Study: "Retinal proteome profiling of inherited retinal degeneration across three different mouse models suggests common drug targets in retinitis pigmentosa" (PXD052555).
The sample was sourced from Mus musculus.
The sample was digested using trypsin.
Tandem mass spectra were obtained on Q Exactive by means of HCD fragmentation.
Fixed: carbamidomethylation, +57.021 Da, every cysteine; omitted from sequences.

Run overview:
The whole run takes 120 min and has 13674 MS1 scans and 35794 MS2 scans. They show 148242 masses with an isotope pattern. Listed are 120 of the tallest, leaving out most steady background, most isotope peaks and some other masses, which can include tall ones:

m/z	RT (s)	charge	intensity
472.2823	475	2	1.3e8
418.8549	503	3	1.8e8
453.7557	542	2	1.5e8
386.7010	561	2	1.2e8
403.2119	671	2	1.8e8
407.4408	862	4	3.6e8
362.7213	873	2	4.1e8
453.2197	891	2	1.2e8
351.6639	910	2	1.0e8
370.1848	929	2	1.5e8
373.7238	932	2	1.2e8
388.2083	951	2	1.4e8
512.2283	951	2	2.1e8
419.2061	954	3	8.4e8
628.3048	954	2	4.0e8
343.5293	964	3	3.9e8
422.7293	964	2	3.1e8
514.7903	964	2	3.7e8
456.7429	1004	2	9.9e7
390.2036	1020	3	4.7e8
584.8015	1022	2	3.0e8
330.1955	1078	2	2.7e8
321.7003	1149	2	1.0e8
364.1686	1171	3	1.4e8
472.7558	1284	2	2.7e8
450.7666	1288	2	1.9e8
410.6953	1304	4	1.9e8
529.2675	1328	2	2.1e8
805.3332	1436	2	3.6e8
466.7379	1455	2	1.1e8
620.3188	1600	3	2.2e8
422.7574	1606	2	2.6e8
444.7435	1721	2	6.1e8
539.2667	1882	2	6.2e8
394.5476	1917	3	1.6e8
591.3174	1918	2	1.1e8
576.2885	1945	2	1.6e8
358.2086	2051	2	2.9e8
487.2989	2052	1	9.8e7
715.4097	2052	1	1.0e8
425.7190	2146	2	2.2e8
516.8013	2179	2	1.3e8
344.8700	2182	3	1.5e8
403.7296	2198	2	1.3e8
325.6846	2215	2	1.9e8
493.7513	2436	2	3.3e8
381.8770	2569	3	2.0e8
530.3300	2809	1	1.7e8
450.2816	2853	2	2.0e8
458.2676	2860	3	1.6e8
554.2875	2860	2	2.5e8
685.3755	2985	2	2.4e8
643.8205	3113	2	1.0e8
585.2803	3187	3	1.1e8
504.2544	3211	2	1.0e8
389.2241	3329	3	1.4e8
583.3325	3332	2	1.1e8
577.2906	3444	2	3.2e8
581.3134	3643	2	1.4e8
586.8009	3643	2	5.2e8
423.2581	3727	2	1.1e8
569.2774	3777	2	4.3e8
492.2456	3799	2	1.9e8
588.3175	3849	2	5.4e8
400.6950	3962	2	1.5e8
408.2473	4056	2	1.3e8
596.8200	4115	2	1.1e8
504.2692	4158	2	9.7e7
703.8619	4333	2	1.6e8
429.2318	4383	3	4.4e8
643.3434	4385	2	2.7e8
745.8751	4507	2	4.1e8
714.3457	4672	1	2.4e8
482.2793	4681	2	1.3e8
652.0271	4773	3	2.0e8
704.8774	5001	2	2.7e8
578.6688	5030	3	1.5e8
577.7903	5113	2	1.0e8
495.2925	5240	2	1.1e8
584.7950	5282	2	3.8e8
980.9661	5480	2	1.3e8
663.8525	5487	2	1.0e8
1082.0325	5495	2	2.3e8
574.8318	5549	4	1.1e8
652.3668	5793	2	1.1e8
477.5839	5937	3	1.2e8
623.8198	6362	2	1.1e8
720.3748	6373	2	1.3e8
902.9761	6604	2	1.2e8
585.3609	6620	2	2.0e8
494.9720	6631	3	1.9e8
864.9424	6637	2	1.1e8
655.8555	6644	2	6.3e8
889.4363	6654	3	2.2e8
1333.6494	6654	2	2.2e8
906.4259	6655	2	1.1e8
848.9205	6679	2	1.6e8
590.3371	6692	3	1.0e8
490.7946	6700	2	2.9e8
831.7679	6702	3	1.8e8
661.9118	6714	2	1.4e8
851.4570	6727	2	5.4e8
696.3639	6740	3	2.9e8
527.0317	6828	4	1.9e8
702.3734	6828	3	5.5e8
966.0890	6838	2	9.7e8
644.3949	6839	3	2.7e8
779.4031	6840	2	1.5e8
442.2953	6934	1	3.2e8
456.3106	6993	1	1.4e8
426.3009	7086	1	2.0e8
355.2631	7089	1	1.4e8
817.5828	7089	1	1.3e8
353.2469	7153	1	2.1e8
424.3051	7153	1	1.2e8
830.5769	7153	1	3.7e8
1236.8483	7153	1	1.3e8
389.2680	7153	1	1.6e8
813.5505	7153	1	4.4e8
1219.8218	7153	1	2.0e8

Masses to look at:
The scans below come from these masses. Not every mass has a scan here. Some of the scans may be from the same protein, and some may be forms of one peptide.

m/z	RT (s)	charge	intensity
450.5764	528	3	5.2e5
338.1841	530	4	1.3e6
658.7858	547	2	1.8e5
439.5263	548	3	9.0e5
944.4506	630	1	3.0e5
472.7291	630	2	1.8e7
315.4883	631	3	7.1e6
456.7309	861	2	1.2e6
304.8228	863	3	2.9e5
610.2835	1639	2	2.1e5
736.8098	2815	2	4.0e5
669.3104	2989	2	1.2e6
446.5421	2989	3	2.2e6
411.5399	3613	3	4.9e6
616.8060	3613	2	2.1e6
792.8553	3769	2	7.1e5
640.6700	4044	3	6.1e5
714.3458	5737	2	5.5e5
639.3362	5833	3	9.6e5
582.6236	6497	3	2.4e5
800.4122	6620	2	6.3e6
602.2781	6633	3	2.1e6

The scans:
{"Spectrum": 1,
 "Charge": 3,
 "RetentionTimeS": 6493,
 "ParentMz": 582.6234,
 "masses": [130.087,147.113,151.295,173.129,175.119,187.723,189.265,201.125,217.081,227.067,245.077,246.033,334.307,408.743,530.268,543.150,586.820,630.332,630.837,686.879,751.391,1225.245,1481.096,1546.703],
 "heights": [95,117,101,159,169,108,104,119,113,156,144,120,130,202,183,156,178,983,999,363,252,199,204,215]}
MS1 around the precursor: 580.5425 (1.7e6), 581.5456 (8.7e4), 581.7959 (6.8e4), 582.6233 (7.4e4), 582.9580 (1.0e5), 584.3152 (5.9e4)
Candidate peptides:
1) EDEISLEDLIERER [90%]
Protein: Zinc finger CCCH domain-containing protein 15 (Zc3h15, Q3TIV5)
Fragment assignments:
175.119 → y1 +R
530.268 → y8++
586.820 → y9++ +L
630.332 → y10++ +S
686.879 → y11++ +I
751.391 → y12++ +E
245.077 → b2 +ED
227.067 → b2-H2O
217.081 → a2
173.129 → internal IS-CO
201.125 → internal IS
630.837 → y10++ isotope

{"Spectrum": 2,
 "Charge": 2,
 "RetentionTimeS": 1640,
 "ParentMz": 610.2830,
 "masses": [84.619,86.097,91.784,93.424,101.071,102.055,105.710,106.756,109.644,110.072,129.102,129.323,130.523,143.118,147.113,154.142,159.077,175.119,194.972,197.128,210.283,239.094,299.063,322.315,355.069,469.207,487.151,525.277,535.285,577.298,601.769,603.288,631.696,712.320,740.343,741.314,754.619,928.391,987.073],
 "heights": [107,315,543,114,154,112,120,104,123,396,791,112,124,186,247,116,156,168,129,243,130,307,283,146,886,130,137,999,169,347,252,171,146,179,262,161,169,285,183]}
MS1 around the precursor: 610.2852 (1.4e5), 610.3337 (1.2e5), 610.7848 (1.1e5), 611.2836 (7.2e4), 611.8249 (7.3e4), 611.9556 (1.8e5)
Candidate peptides:
1) KYDYDSSSVR [75%]
Protein: Protein Niban 2 (Niban2, Q8R1F1), if the peptide is right
Fragment assignments:
175.119 → y1 +R
535.285 → y5
928.391 → y8 +DYD
601.769 → p-NH3++

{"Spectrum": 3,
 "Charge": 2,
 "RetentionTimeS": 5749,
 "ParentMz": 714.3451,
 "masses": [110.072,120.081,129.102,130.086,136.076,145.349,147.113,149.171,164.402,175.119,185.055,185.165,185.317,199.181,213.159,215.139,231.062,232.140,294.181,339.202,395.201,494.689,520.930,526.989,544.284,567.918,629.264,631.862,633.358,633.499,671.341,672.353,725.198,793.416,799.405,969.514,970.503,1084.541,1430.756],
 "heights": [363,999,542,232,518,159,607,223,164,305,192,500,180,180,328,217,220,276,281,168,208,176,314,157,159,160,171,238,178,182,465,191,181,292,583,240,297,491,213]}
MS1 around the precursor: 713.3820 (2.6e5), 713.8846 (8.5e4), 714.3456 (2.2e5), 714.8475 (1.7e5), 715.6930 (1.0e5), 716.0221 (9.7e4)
Candidate peptides:
1) DDIDGIQYLYGR [99%]
Protein: Matrix metalloproteinase-9 (Mmp9, P41245)
Fragment assignments:
175.119 → y1 +R
232.140 → y2 +G
395.201 → y3 +Y
671.341 → y5 +YL
799.405 → y6 +Q
969.514 → y8 +GI
1084.541 → y9 +D
231.062 → b2 +DD
136.076 → imm Y

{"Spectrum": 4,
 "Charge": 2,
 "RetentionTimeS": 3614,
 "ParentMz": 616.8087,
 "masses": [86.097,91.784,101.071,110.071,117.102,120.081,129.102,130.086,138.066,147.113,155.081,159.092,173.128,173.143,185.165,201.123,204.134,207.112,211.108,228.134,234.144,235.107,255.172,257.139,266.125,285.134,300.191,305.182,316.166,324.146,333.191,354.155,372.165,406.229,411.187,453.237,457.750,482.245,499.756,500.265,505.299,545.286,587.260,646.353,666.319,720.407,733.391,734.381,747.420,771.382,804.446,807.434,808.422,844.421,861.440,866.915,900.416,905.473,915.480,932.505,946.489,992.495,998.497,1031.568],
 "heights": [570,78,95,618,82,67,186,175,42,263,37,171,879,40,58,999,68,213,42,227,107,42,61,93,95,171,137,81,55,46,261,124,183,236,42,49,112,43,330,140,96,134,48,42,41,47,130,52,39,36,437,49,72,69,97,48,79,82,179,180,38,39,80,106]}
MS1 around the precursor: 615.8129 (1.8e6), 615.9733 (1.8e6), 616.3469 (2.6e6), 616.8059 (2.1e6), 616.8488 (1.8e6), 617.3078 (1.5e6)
Candidate peptides:
1) SFHQSLAEWK [99%]
Protein: Sodium/potassium-transporting ATPase subunit beta-3 (Atp1b3, P97370)
Fragment assignments:
147.113 → y1 +K
333.191 → y2 +W
646.353 → y5 +LAE
733.391 → y6 +S
861.440 → y7 +Q
998.497 → y8 +H
499.756 → y8++
235.107 → b2 +SF
372.165 → b3 +H
587.260 → b5 +QS
771.382 → b7 +LA
900.416 → b8 +E
129.102 → y1-H2O
130.086 → y1-NH3
316.166 → y2-NH3
844.421 → y7-NH3
354.155 → b3-H2O
207.112 → a2
86.097 → imm L/I
101.071 → imm Q
110.071 → imm H
120.081 → imm F
159.092 → imm W
Looks chimeric with: SLVQGELVTASK, charge 2, m/z 616.35; its peaks: b2 201.123, y2 234.144, b3 300.191, y3 305.182, y4 406.229, y5 505.299, y7 747.420, y8 804.446, y9 932.505, y10 1031.568

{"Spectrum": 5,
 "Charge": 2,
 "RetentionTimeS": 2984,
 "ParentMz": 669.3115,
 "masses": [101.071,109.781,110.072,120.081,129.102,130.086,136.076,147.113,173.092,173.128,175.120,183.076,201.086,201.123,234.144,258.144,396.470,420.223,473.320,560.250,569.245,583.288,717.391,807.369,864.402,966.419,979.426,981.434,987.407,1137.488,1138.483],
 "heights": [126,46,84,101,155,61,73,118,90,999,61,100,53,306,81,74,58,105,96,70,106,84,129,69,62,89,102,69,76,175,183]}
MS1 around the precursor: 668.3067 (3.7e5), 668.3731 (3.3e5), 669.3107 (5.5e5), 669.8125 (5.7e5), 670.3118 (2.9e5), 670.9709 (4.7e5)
Candidate peptides:
1) LSASDAGVSGCWK [90%]
Protein: Htf9-c protein (Htf9-c, P70220)
Fragment assignments:
147.113 → y1 +K
864.402 → y8
979.426 → y9 +D
1137.488 → y11 +AS
569.245 → y11++
201.123 → b2 +LS
129.102 → y1-H2O
130.086 → y1-NH3
560.250 → y11-H2O++
987.407 → b11-H2O
173.128 → a2
1138.483 → y11 isotope

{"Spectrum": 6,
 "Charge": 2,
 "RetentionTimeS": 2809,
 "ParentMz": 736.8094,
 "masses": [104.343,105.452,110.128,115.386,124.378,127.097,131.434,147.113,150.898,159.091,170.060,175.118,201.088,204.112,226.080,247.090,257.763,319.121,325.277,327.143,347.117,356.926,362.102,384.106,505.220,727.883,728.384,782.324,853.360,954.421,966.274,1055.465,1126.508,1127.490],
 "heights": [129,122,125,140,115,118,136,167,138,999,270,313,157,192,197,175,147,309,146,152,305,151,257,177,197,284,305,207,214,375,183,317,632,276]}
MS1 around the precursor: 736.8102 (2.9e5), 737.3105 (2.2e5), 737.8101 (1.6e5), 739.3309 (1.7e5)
Candidate peptides:
1) WCATTANYDQDK [99%]
Protein: Matrix metalloproteinase-9 (Mmp9, P41245)
Fragment assignments:
147.113 → y1 +K
505.220 → y4 +DQD
782.324 → y6 +NY
853.360 → y7 +A
954.421 → y8 +T
1055.465 → y9 +T
1126.508 → y10 +A
347.117 → b2 +WC
319.121 → a2
159.091 → imm W

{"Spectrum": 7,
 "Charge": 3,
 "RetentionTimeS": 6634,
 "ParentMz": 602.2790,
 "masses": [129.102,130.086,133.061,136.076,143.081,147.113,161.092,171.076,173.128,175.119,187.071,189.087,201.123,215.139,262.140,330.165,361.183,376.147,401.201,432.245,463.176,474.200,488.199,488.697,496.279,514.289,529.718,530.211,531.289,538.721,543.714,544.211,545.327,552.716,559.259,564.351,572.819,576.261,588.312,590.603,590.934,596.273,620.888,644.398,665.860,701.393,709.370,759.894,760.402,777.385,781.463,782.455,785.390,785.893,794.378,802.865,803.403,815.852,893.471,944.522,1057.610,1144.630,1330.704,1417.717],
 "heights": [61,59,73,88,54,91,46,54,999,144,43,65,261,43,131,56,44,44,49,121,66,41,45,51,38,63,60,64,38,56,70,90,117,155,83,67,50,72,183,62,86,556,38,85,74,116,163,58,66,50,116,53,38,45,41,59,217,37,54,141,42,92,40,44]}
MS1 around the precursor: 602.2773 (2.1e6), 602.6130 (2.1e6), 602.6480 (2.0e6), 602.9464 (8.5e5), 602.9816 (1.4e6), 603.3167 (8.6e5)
Candidate peptides:
1) EAFQNAYLELGGLGER with a potassium ion in place of a proton (+37.956 Da) (unlocalised) [40%]
Protein: Sodium/potassium-transporting ATPase subunit alpha-3 (Atp1a3, Q6PIC6), if the peptide is right
Fragment assignments:
175.119 → y1 +R
361.183 → y3 +GE
531.289 → y5 +GL
588.312 → y6 +G
701.393 → y7 +L
596.273 → p-H2O+++
136.076 → imm Y

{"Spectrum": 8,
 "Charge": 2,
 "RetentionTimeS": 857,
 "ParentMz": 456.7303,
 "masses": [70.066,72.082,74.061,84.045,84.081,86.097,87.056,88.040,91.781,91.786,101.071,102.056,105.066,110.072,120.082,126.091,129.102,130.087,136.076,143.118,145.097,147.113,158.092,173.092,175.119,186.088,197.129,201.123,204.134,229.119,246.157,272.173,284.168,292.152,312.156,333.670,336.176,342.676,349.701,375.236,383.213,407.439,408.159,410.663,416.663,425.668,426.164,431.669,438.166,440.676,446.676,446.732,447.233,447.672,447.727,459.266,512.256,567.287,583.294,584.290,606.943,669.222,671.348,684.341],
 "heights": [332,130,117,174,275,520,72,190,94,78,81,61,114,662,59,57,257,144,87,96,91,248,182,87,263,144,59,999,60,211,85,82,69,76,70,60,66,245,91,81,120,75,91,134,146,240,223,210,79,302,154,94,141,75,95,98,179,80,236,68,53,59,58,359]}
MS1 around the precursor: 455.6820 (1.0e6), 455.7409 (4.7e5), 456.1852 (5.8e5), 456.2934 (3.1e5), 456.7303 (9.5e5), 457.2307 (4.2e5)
Candidate peptides:
1) DLTAEHAR [99%]
Protein: Filensin (Bfsp1, A2AMT1)
Fragment assignments:
175.119 → y1 +R
246.157 → y2 +A
383.213 → y3 +H
512.256 → y4 +E
583.294 → y5 +A
292.152 → y5++
684.341 → y6 +T
342.676 → y6++
229.119 → b2 +DL
158.092 → y1-NH3
333.670 → y6-H2O++
312.156 → b3-H2O
88.040 → a1
201.123 → a2
447.727 → p-H2O++
145.097 → internal TA-CO
173.092 → internal TA
74.061 → imm T
84.045 → imm E-H2O
86.097 → imm L/I
102.056 → imm E
110.072 → imm H

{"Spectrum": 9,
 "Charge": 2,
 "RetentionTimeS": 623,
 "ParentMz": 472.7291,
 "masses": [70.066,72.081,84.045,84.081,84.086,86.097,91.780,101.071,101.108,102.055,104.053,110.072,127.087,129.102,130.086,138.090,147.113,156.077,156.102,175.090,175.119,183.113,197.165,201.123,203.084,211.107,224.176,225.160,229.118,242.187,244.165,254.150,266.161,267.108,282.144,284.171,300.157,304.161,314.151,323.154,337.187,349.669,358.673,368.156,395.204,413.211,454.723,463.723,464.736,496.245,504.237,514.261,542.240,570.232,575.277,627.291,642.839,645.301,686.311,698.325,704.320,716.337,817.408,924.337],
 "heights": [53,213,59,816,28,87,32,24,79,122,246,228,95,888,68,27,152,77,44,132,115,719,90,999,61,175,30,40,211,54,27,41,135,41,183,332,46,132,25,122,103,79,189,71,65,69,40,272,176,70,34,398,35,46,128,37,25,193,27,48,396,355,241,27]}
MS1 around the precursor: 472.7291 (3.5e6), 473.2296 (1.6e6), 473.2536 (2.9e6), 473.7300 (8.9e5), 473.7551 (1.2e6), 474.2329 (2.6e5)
Candidate peptides:
1) EVAMTEHK [99%]
Protein: Sodium/potassium-transporting ATPase subunit alpha-3 (Atp1a3, Q6PIC6)
Fragment assignments:
147.113 → y1 +K
284.171 → y2 +H
413.211 → y3 +E
514.261 → y4 +T
645.301 → y5 +M
323.154 → y5++
716.337 → y6 +A
358.673 → y6++
229.118 → b2 +EV
300.157 → b3 +A
129.102 → y1-H2O
130.086 → y1-NH3
266.161 → y2-H2O
395.204 → y3-H2O
496.245 → y4-H2O
627.291 → y5-H2O
314.151 → y5-H2O++
698.325 → y6-H2O
349.669 → y6-H2O++
211.107 → b2-H2O
282.144 → b3-H2O
102.055 → a1
201.123 → a2
463.723 → p-H2O++
175.090 → internal AM-CO
203.084 → internal AM
267.108 → internal EH
368.156 → internal TEH
72.081 → imm V
84.045 → imm E-H2O
84.081 → imm K-NH3
101.108 → imm K
104.053 → imm M
110.072 → imm H
Looks chimeric with: KLEAAEER, charge 2, m/z 473.25; its peaks: y1 175.119, b2 242.187, y2 304.161, y4 504.237, y5 575.277, y6 704.320, y7 817.408

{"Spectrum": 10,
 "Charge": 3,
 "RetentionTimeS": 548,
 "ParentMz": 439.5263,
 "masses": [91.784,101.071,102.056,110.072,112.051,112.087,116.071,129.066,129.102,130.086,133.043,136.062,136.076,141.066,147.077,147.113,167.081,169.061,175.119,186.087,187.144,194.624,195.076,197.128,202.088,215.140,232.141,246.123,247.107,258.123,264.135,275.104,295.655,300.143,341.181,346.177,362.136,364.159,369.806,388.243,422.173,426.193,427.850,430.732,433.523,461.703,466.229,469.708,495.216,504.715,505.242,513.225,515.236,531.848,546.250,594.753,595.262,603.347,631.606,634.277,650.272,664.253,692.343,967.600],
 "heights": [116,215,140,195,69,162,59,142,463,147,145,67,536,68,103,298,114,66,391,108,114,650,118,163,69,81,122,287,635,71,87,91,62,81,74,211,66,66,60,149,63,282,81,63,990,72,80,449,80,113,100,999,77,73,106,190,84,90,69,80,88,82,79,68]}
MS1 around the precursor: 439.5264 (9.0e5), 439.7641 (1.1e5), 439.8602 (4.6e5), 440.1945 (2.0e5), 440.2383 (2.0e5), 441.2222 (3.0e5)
Candidate peptides:
1) QYSSCTSDGRR [99%]
Protein: Matrix metalloproteinase-9 (Mmp9, P41245)
Fragment assignments:
175.119 → y1 +R
388.243 → y3 +GR
194.624 → y3++
295.655 → y5++ +SD
346.177 → y6++ +T
426.193 → y7++ +C
469.708 → y8++ +S
513.225 → y9++ +S
594.753 → y10++ +Y
504.715 → y9-NH3++
275.104 → b2-NH3
362.136 → b3-NH3
101.071 → a1
264.135 → a2
433.523 → p-H2O+++
112.087 → imm R-NH3
133.043 → imm C(cam)
136.076 → imm Y

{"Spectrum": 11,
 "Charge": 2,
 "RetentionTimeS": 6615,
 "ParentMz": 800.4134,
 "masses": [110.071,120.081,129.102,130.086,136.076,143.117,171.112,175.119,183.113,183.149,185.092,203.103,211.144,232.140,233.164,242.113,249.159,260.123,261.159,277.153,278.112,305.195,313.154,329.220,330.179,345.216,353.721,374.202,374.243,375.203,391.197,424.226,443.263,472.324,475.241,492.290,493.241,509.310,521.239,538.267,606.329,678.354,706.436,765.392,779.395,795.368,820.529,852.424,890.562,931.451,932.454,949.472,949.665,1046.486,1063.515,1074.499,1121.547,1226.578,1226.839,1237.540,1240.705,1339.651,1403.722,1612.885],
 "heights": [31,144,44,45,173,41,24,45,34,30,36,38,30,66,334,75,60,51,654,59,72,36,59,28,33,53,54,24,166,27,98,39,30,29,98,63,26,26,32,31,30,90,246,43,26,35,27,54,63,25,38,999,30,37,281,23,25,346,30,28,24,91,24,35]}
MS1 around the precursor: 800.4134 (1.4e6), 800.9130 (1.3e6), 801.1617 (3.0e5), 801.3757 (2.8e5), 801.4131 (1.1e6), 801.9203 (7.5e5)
Candidate peptides:
1) LFIYNPSSGEFLGR [99%]
Protein: Sodium/potassium-transporting ATPase subunit beta-3 (Atp1b3, P97370)
Fragment assignments:
175.119 → y1 +R
232.140 → y2 +G
492.290 → y4 +FL
678.354 → y6 +GE
765.392 → y7 +S
852.424 → y8 +S
949.472 → y9 +P
475.241 → y9++
1063.515 → y10 +N
1226.578 → y11 +Y
1339.651 → y12 +I
261.159 → b2 +LF
374.243 → b3 +I
932.454 → y9-NH3
1046.486 → y10-NH3
233.164 → a2
143.117 → internal LG-CO
171.112 → internal LG
185.092 → internal PS
249.159 → internal IY-CO
277.153 → internal IY
278.112 → internal YN
391.197 → internal IYN
538.267 → internal FIYN
120.081 → imm F
136.076 → imm Y
Looks chimeric with: TTGIVM[+15.9949]DSGDGVTHTVPIYEGYALPHAILR, charge 4, m/z 800.66; its peaks: b2 203.103, b3 260.123, y4 472.324, y6 706.436, y8 890.562, y14 1612.885

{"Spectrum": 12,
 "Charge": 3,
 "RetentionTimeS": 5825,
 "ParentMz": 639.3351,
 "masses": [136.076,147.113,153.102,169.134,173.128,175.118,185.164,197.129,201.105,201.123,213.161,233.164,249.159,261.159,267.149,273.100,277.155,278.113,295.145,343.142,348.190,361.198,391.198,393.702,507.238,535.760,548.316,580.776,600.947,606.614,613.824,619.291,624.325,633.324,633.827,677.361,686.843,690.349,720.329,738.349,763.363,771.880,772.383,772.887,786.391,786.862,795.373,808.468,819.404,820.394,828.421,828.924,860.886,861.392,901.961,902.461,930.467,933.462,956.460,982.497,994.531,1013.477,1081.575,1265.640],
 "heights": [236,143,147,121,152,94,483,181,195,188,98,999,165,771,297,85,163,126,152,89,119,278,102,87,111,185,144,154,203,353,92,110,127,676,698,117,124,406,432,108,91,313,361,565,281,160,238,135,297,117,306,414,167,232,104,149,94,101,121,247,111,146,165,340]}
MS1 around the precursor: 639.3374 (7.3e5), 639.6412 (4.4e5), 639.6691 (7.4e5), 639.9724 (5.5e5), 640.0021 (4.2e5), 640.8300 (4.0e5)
Compared with scan 11, this peptide measures about 316.17 Da heavier. The peaks in common include that scan's b2. Moved by the same mass: scan 11's y2 to 548.316 (y5 here), y4 to 808.468 (y7 here), y6 to 994.531 (y9 here), y7 to 1081.575 (y10 here), y9 to 1265.640 (y12 here).
Candidate peptides:
1) LFIYNPSSGEFLGRTSK [99%]
Protein: Sodium/potassium-transporting ATPase subunit beta-3 (Atp1b3, P97370)
Fragment assignments:
147.113 → y1 +K
548.316 → y5
808.468 → y7 +FL
994.531 → y9 +GE
1081.575 → y10 +S
1265.640 → y12 +PS
633.324 → y12++
690.349 → y13++ +N
771.880 → y14++ +Y
828.421 → y15++ +I
901.961 → y16++ +F
261.159 → b2 +LF
624.325 → y12-H2O++
763.363 → y14-NH3++
233.164 → a2
391.198 → internal IYN
136.076 → imm Y
633.827 → y12++ isotope
772.383 → y14++ isotope
772.887 → y14++ 2nd isotope
828.924 → y15++ isotope
902.461 → y16++ isotope
Looks chimeric with: VPMNTVDFGHVTEEWR, charge 3, m/z 639.64; its peaks: y1 175.118, b2 197.129, y2 361.198, y5 720.329, y6 819.404, y7 956.460, y8 1013.477

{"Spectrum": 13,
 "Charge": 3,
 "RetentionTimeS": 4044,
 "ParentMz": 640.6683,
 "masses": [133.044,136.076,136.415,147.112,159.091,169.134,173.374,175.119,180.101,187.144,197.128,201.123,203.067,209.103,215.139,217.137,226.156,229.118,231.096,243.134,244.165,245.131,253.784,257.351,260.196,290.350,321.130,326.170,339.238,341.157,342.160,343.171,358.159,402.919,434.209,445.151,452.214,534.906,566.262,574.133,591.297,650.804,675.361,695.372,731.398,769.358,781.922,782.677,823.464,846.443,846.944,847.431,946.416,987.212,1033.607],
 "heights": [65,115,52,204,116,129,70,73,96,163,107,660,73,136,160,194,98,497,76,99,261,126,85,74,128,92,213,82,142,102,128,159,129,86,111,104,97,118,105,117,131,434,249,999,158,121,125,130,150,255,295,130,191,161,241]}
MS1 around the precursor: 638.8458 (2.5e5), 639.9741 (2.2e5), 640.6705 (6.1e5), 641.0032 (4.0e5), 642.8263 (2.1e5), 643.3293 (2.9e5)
Candidate peptides:
1) VEETLEDAPLKPPQEPK [99%]
Protein: Filensin (Bfsp1, A2AMT1)
Fragment assignments:
147.112 → y1 +K
244.165 → y2 +P
695.372 → y6
823.464 → y7 +K
1033.607 → y9 +PL
731.398 → y13++
781.922 → y14++ +T
846.443 → y15++ +E
229.118 → b2 +VE
358.159 → b3 +E
226.156 → y2-H2O
201.123 → a2
339.238 → internal PLK
452.214 → internal PPQE
846.944 → y15++ isotope

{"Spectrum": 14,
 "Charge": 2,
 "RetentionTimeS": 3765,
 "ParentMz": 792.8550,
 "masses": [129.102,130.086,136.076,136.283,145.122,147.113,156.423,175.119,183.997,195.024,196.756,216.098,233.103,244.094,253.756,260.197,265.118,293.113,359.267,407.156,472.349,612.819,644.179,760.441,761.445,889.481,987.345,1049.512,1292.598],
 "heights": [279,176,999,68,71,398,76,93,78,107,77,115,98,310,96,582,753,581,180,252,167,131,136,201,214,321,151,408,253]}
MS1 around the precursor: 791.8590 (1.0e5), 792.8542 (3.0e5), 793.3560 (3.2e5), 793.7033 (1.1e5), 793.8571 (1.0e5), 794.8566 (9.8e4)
Candidate peptides:
1) YENECECQLVLK [99%]
Protein: Filensin (Bfsp1, A2AMT1)
Fragment assignments:
147.113 → y1 +K
260.197 → y2 +L
359.267 → y3 +V
472.349 → y4 +L
760.441 → y6 +CQ
889.481 → y7 +E
1049.512 → y8 +C
1292.598 → y10 +NE
293.113 → b2 +YE
407.156 → b3 +N
129.102 → y1-H2O
130.086 → y1-NH3
265.118 → a2
216.098 → internal EN-CO
244.094 → internal EN
136.076 → imm Y

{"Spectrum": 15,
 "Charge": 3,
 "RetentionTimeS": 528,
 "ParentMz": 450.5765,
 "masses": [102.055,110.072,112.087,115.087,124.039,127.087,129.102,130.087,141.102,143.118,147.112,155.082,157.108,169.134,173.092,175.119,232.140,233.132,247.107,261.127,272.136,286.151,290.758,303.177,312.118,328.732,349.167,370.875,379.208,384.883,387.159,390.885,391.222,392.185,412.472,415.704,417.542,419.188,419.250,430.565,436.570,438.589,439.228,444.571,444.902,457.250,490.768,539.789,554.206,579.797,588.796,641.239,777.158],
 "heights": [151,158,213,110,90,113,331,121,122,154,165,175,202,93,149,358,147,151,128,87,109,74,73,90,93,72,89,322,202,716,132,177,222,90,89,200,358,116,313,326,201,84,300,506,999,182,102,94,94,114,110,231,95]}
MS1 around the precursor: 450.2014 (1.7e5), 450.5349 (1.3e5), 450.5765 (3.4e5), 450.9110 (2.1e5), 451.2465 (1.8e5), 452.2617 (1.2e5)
Candidate peptides:
1) RDDRGPPQRPR [99%]
Protein: Eukaryotic translation initiation factor 4B (Eif4b, Q8BGD9)
Fragment assignments:
175.119 → y1 +R
272.136 → b2 +RD
387.159 → b3 +D
349.167 → b6++ +RGP
539.789 → b9++ +PQR
157.108 → y1-H2O
588.796 → y10-NH3++
579.797 → b10-NH3++
444.571 → p-H2O+++
444.902 → p-NH3+++
112.087 → imm R-NH3

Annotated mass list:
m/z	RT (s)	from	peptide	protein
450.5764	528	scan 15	RDDRGPPQRPR	Eif4b
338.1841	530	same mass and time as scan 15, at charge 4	RDDRGPPQRPR	Eif4b
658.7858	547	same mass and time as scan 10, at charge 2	QYSSCTSDGRR	Mmp9
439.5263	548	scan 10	QYSSCTSDGRR	Mmp9
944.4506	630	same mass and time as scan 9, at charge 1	EVAMTEHK	Atp1a3
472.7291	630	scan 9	EVAMTEHK	Atp1a3
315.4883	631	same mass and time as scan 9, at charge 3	EVAMTEHK	Atp1a3
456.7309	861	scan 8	DLTAEHAR	Bfsp1
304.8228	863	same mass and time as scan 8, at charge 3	DLTAEHAR	Bfsp1
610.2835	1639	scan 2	KYDYDSSSVR (uncertain)	Niban2, if the peptide is right
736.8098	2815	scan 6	WCATTANYDQDK	Mmp9
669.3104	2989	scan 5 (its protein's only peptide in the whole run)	LSASDAGVSGCWK	Htf9-c (rests on one peptide)
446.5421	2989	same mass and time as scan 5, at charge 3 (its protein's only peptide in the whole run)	LSASDAGVSGCWK	Htf9-c (rests on one peptide)
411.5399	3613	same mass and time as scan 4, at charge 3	SFHQSLAEWK	Atp1b3
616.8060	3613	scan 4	SFHQSLAEWK	Atp1b3
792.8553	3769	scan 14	YENECECQLVLK	Bfsp1
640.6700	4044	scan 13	VEETLEDAPLKPPQEPK	Bfsp1
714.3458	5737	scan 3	DDIDGIQYLYGR	Mmp9
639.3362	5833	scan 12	LFIYNPSSGEFLGRTSK	Atp1b3
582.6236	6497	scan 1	EDEISLEDLIERER	Zc3h15
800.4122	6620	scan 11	LFIYNPSSGEFLGR	Atp1b3
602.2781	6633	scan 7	EAFQNAYLELGGLGER plus a potassium ion in place of a proton (+37.956 Da), site not determined (only a guess)	Atp1a3, if the peptide is right

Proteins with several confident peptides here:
- Scans 3, 6 and 10: 3 peptides of Matrix metalloproteinase-9 (Mmp9, P41245). These scans cover residues 313-324, 357-367 and 434-445 of its 730 residues.
- Scans 4, 11 and 12: 3 peptides of Sodium/potassium-transporting ATPase subunit beta-3 (Atp1b3, P97370). These scans cover residues 8-34 of its 278 residues.
- Scans 8, 13 and 14: 3 peptides of Filensin (Bfsp1, A2AMT1). These scans cover residues 94-101, 120-131 and 380-396 of its 669 residues.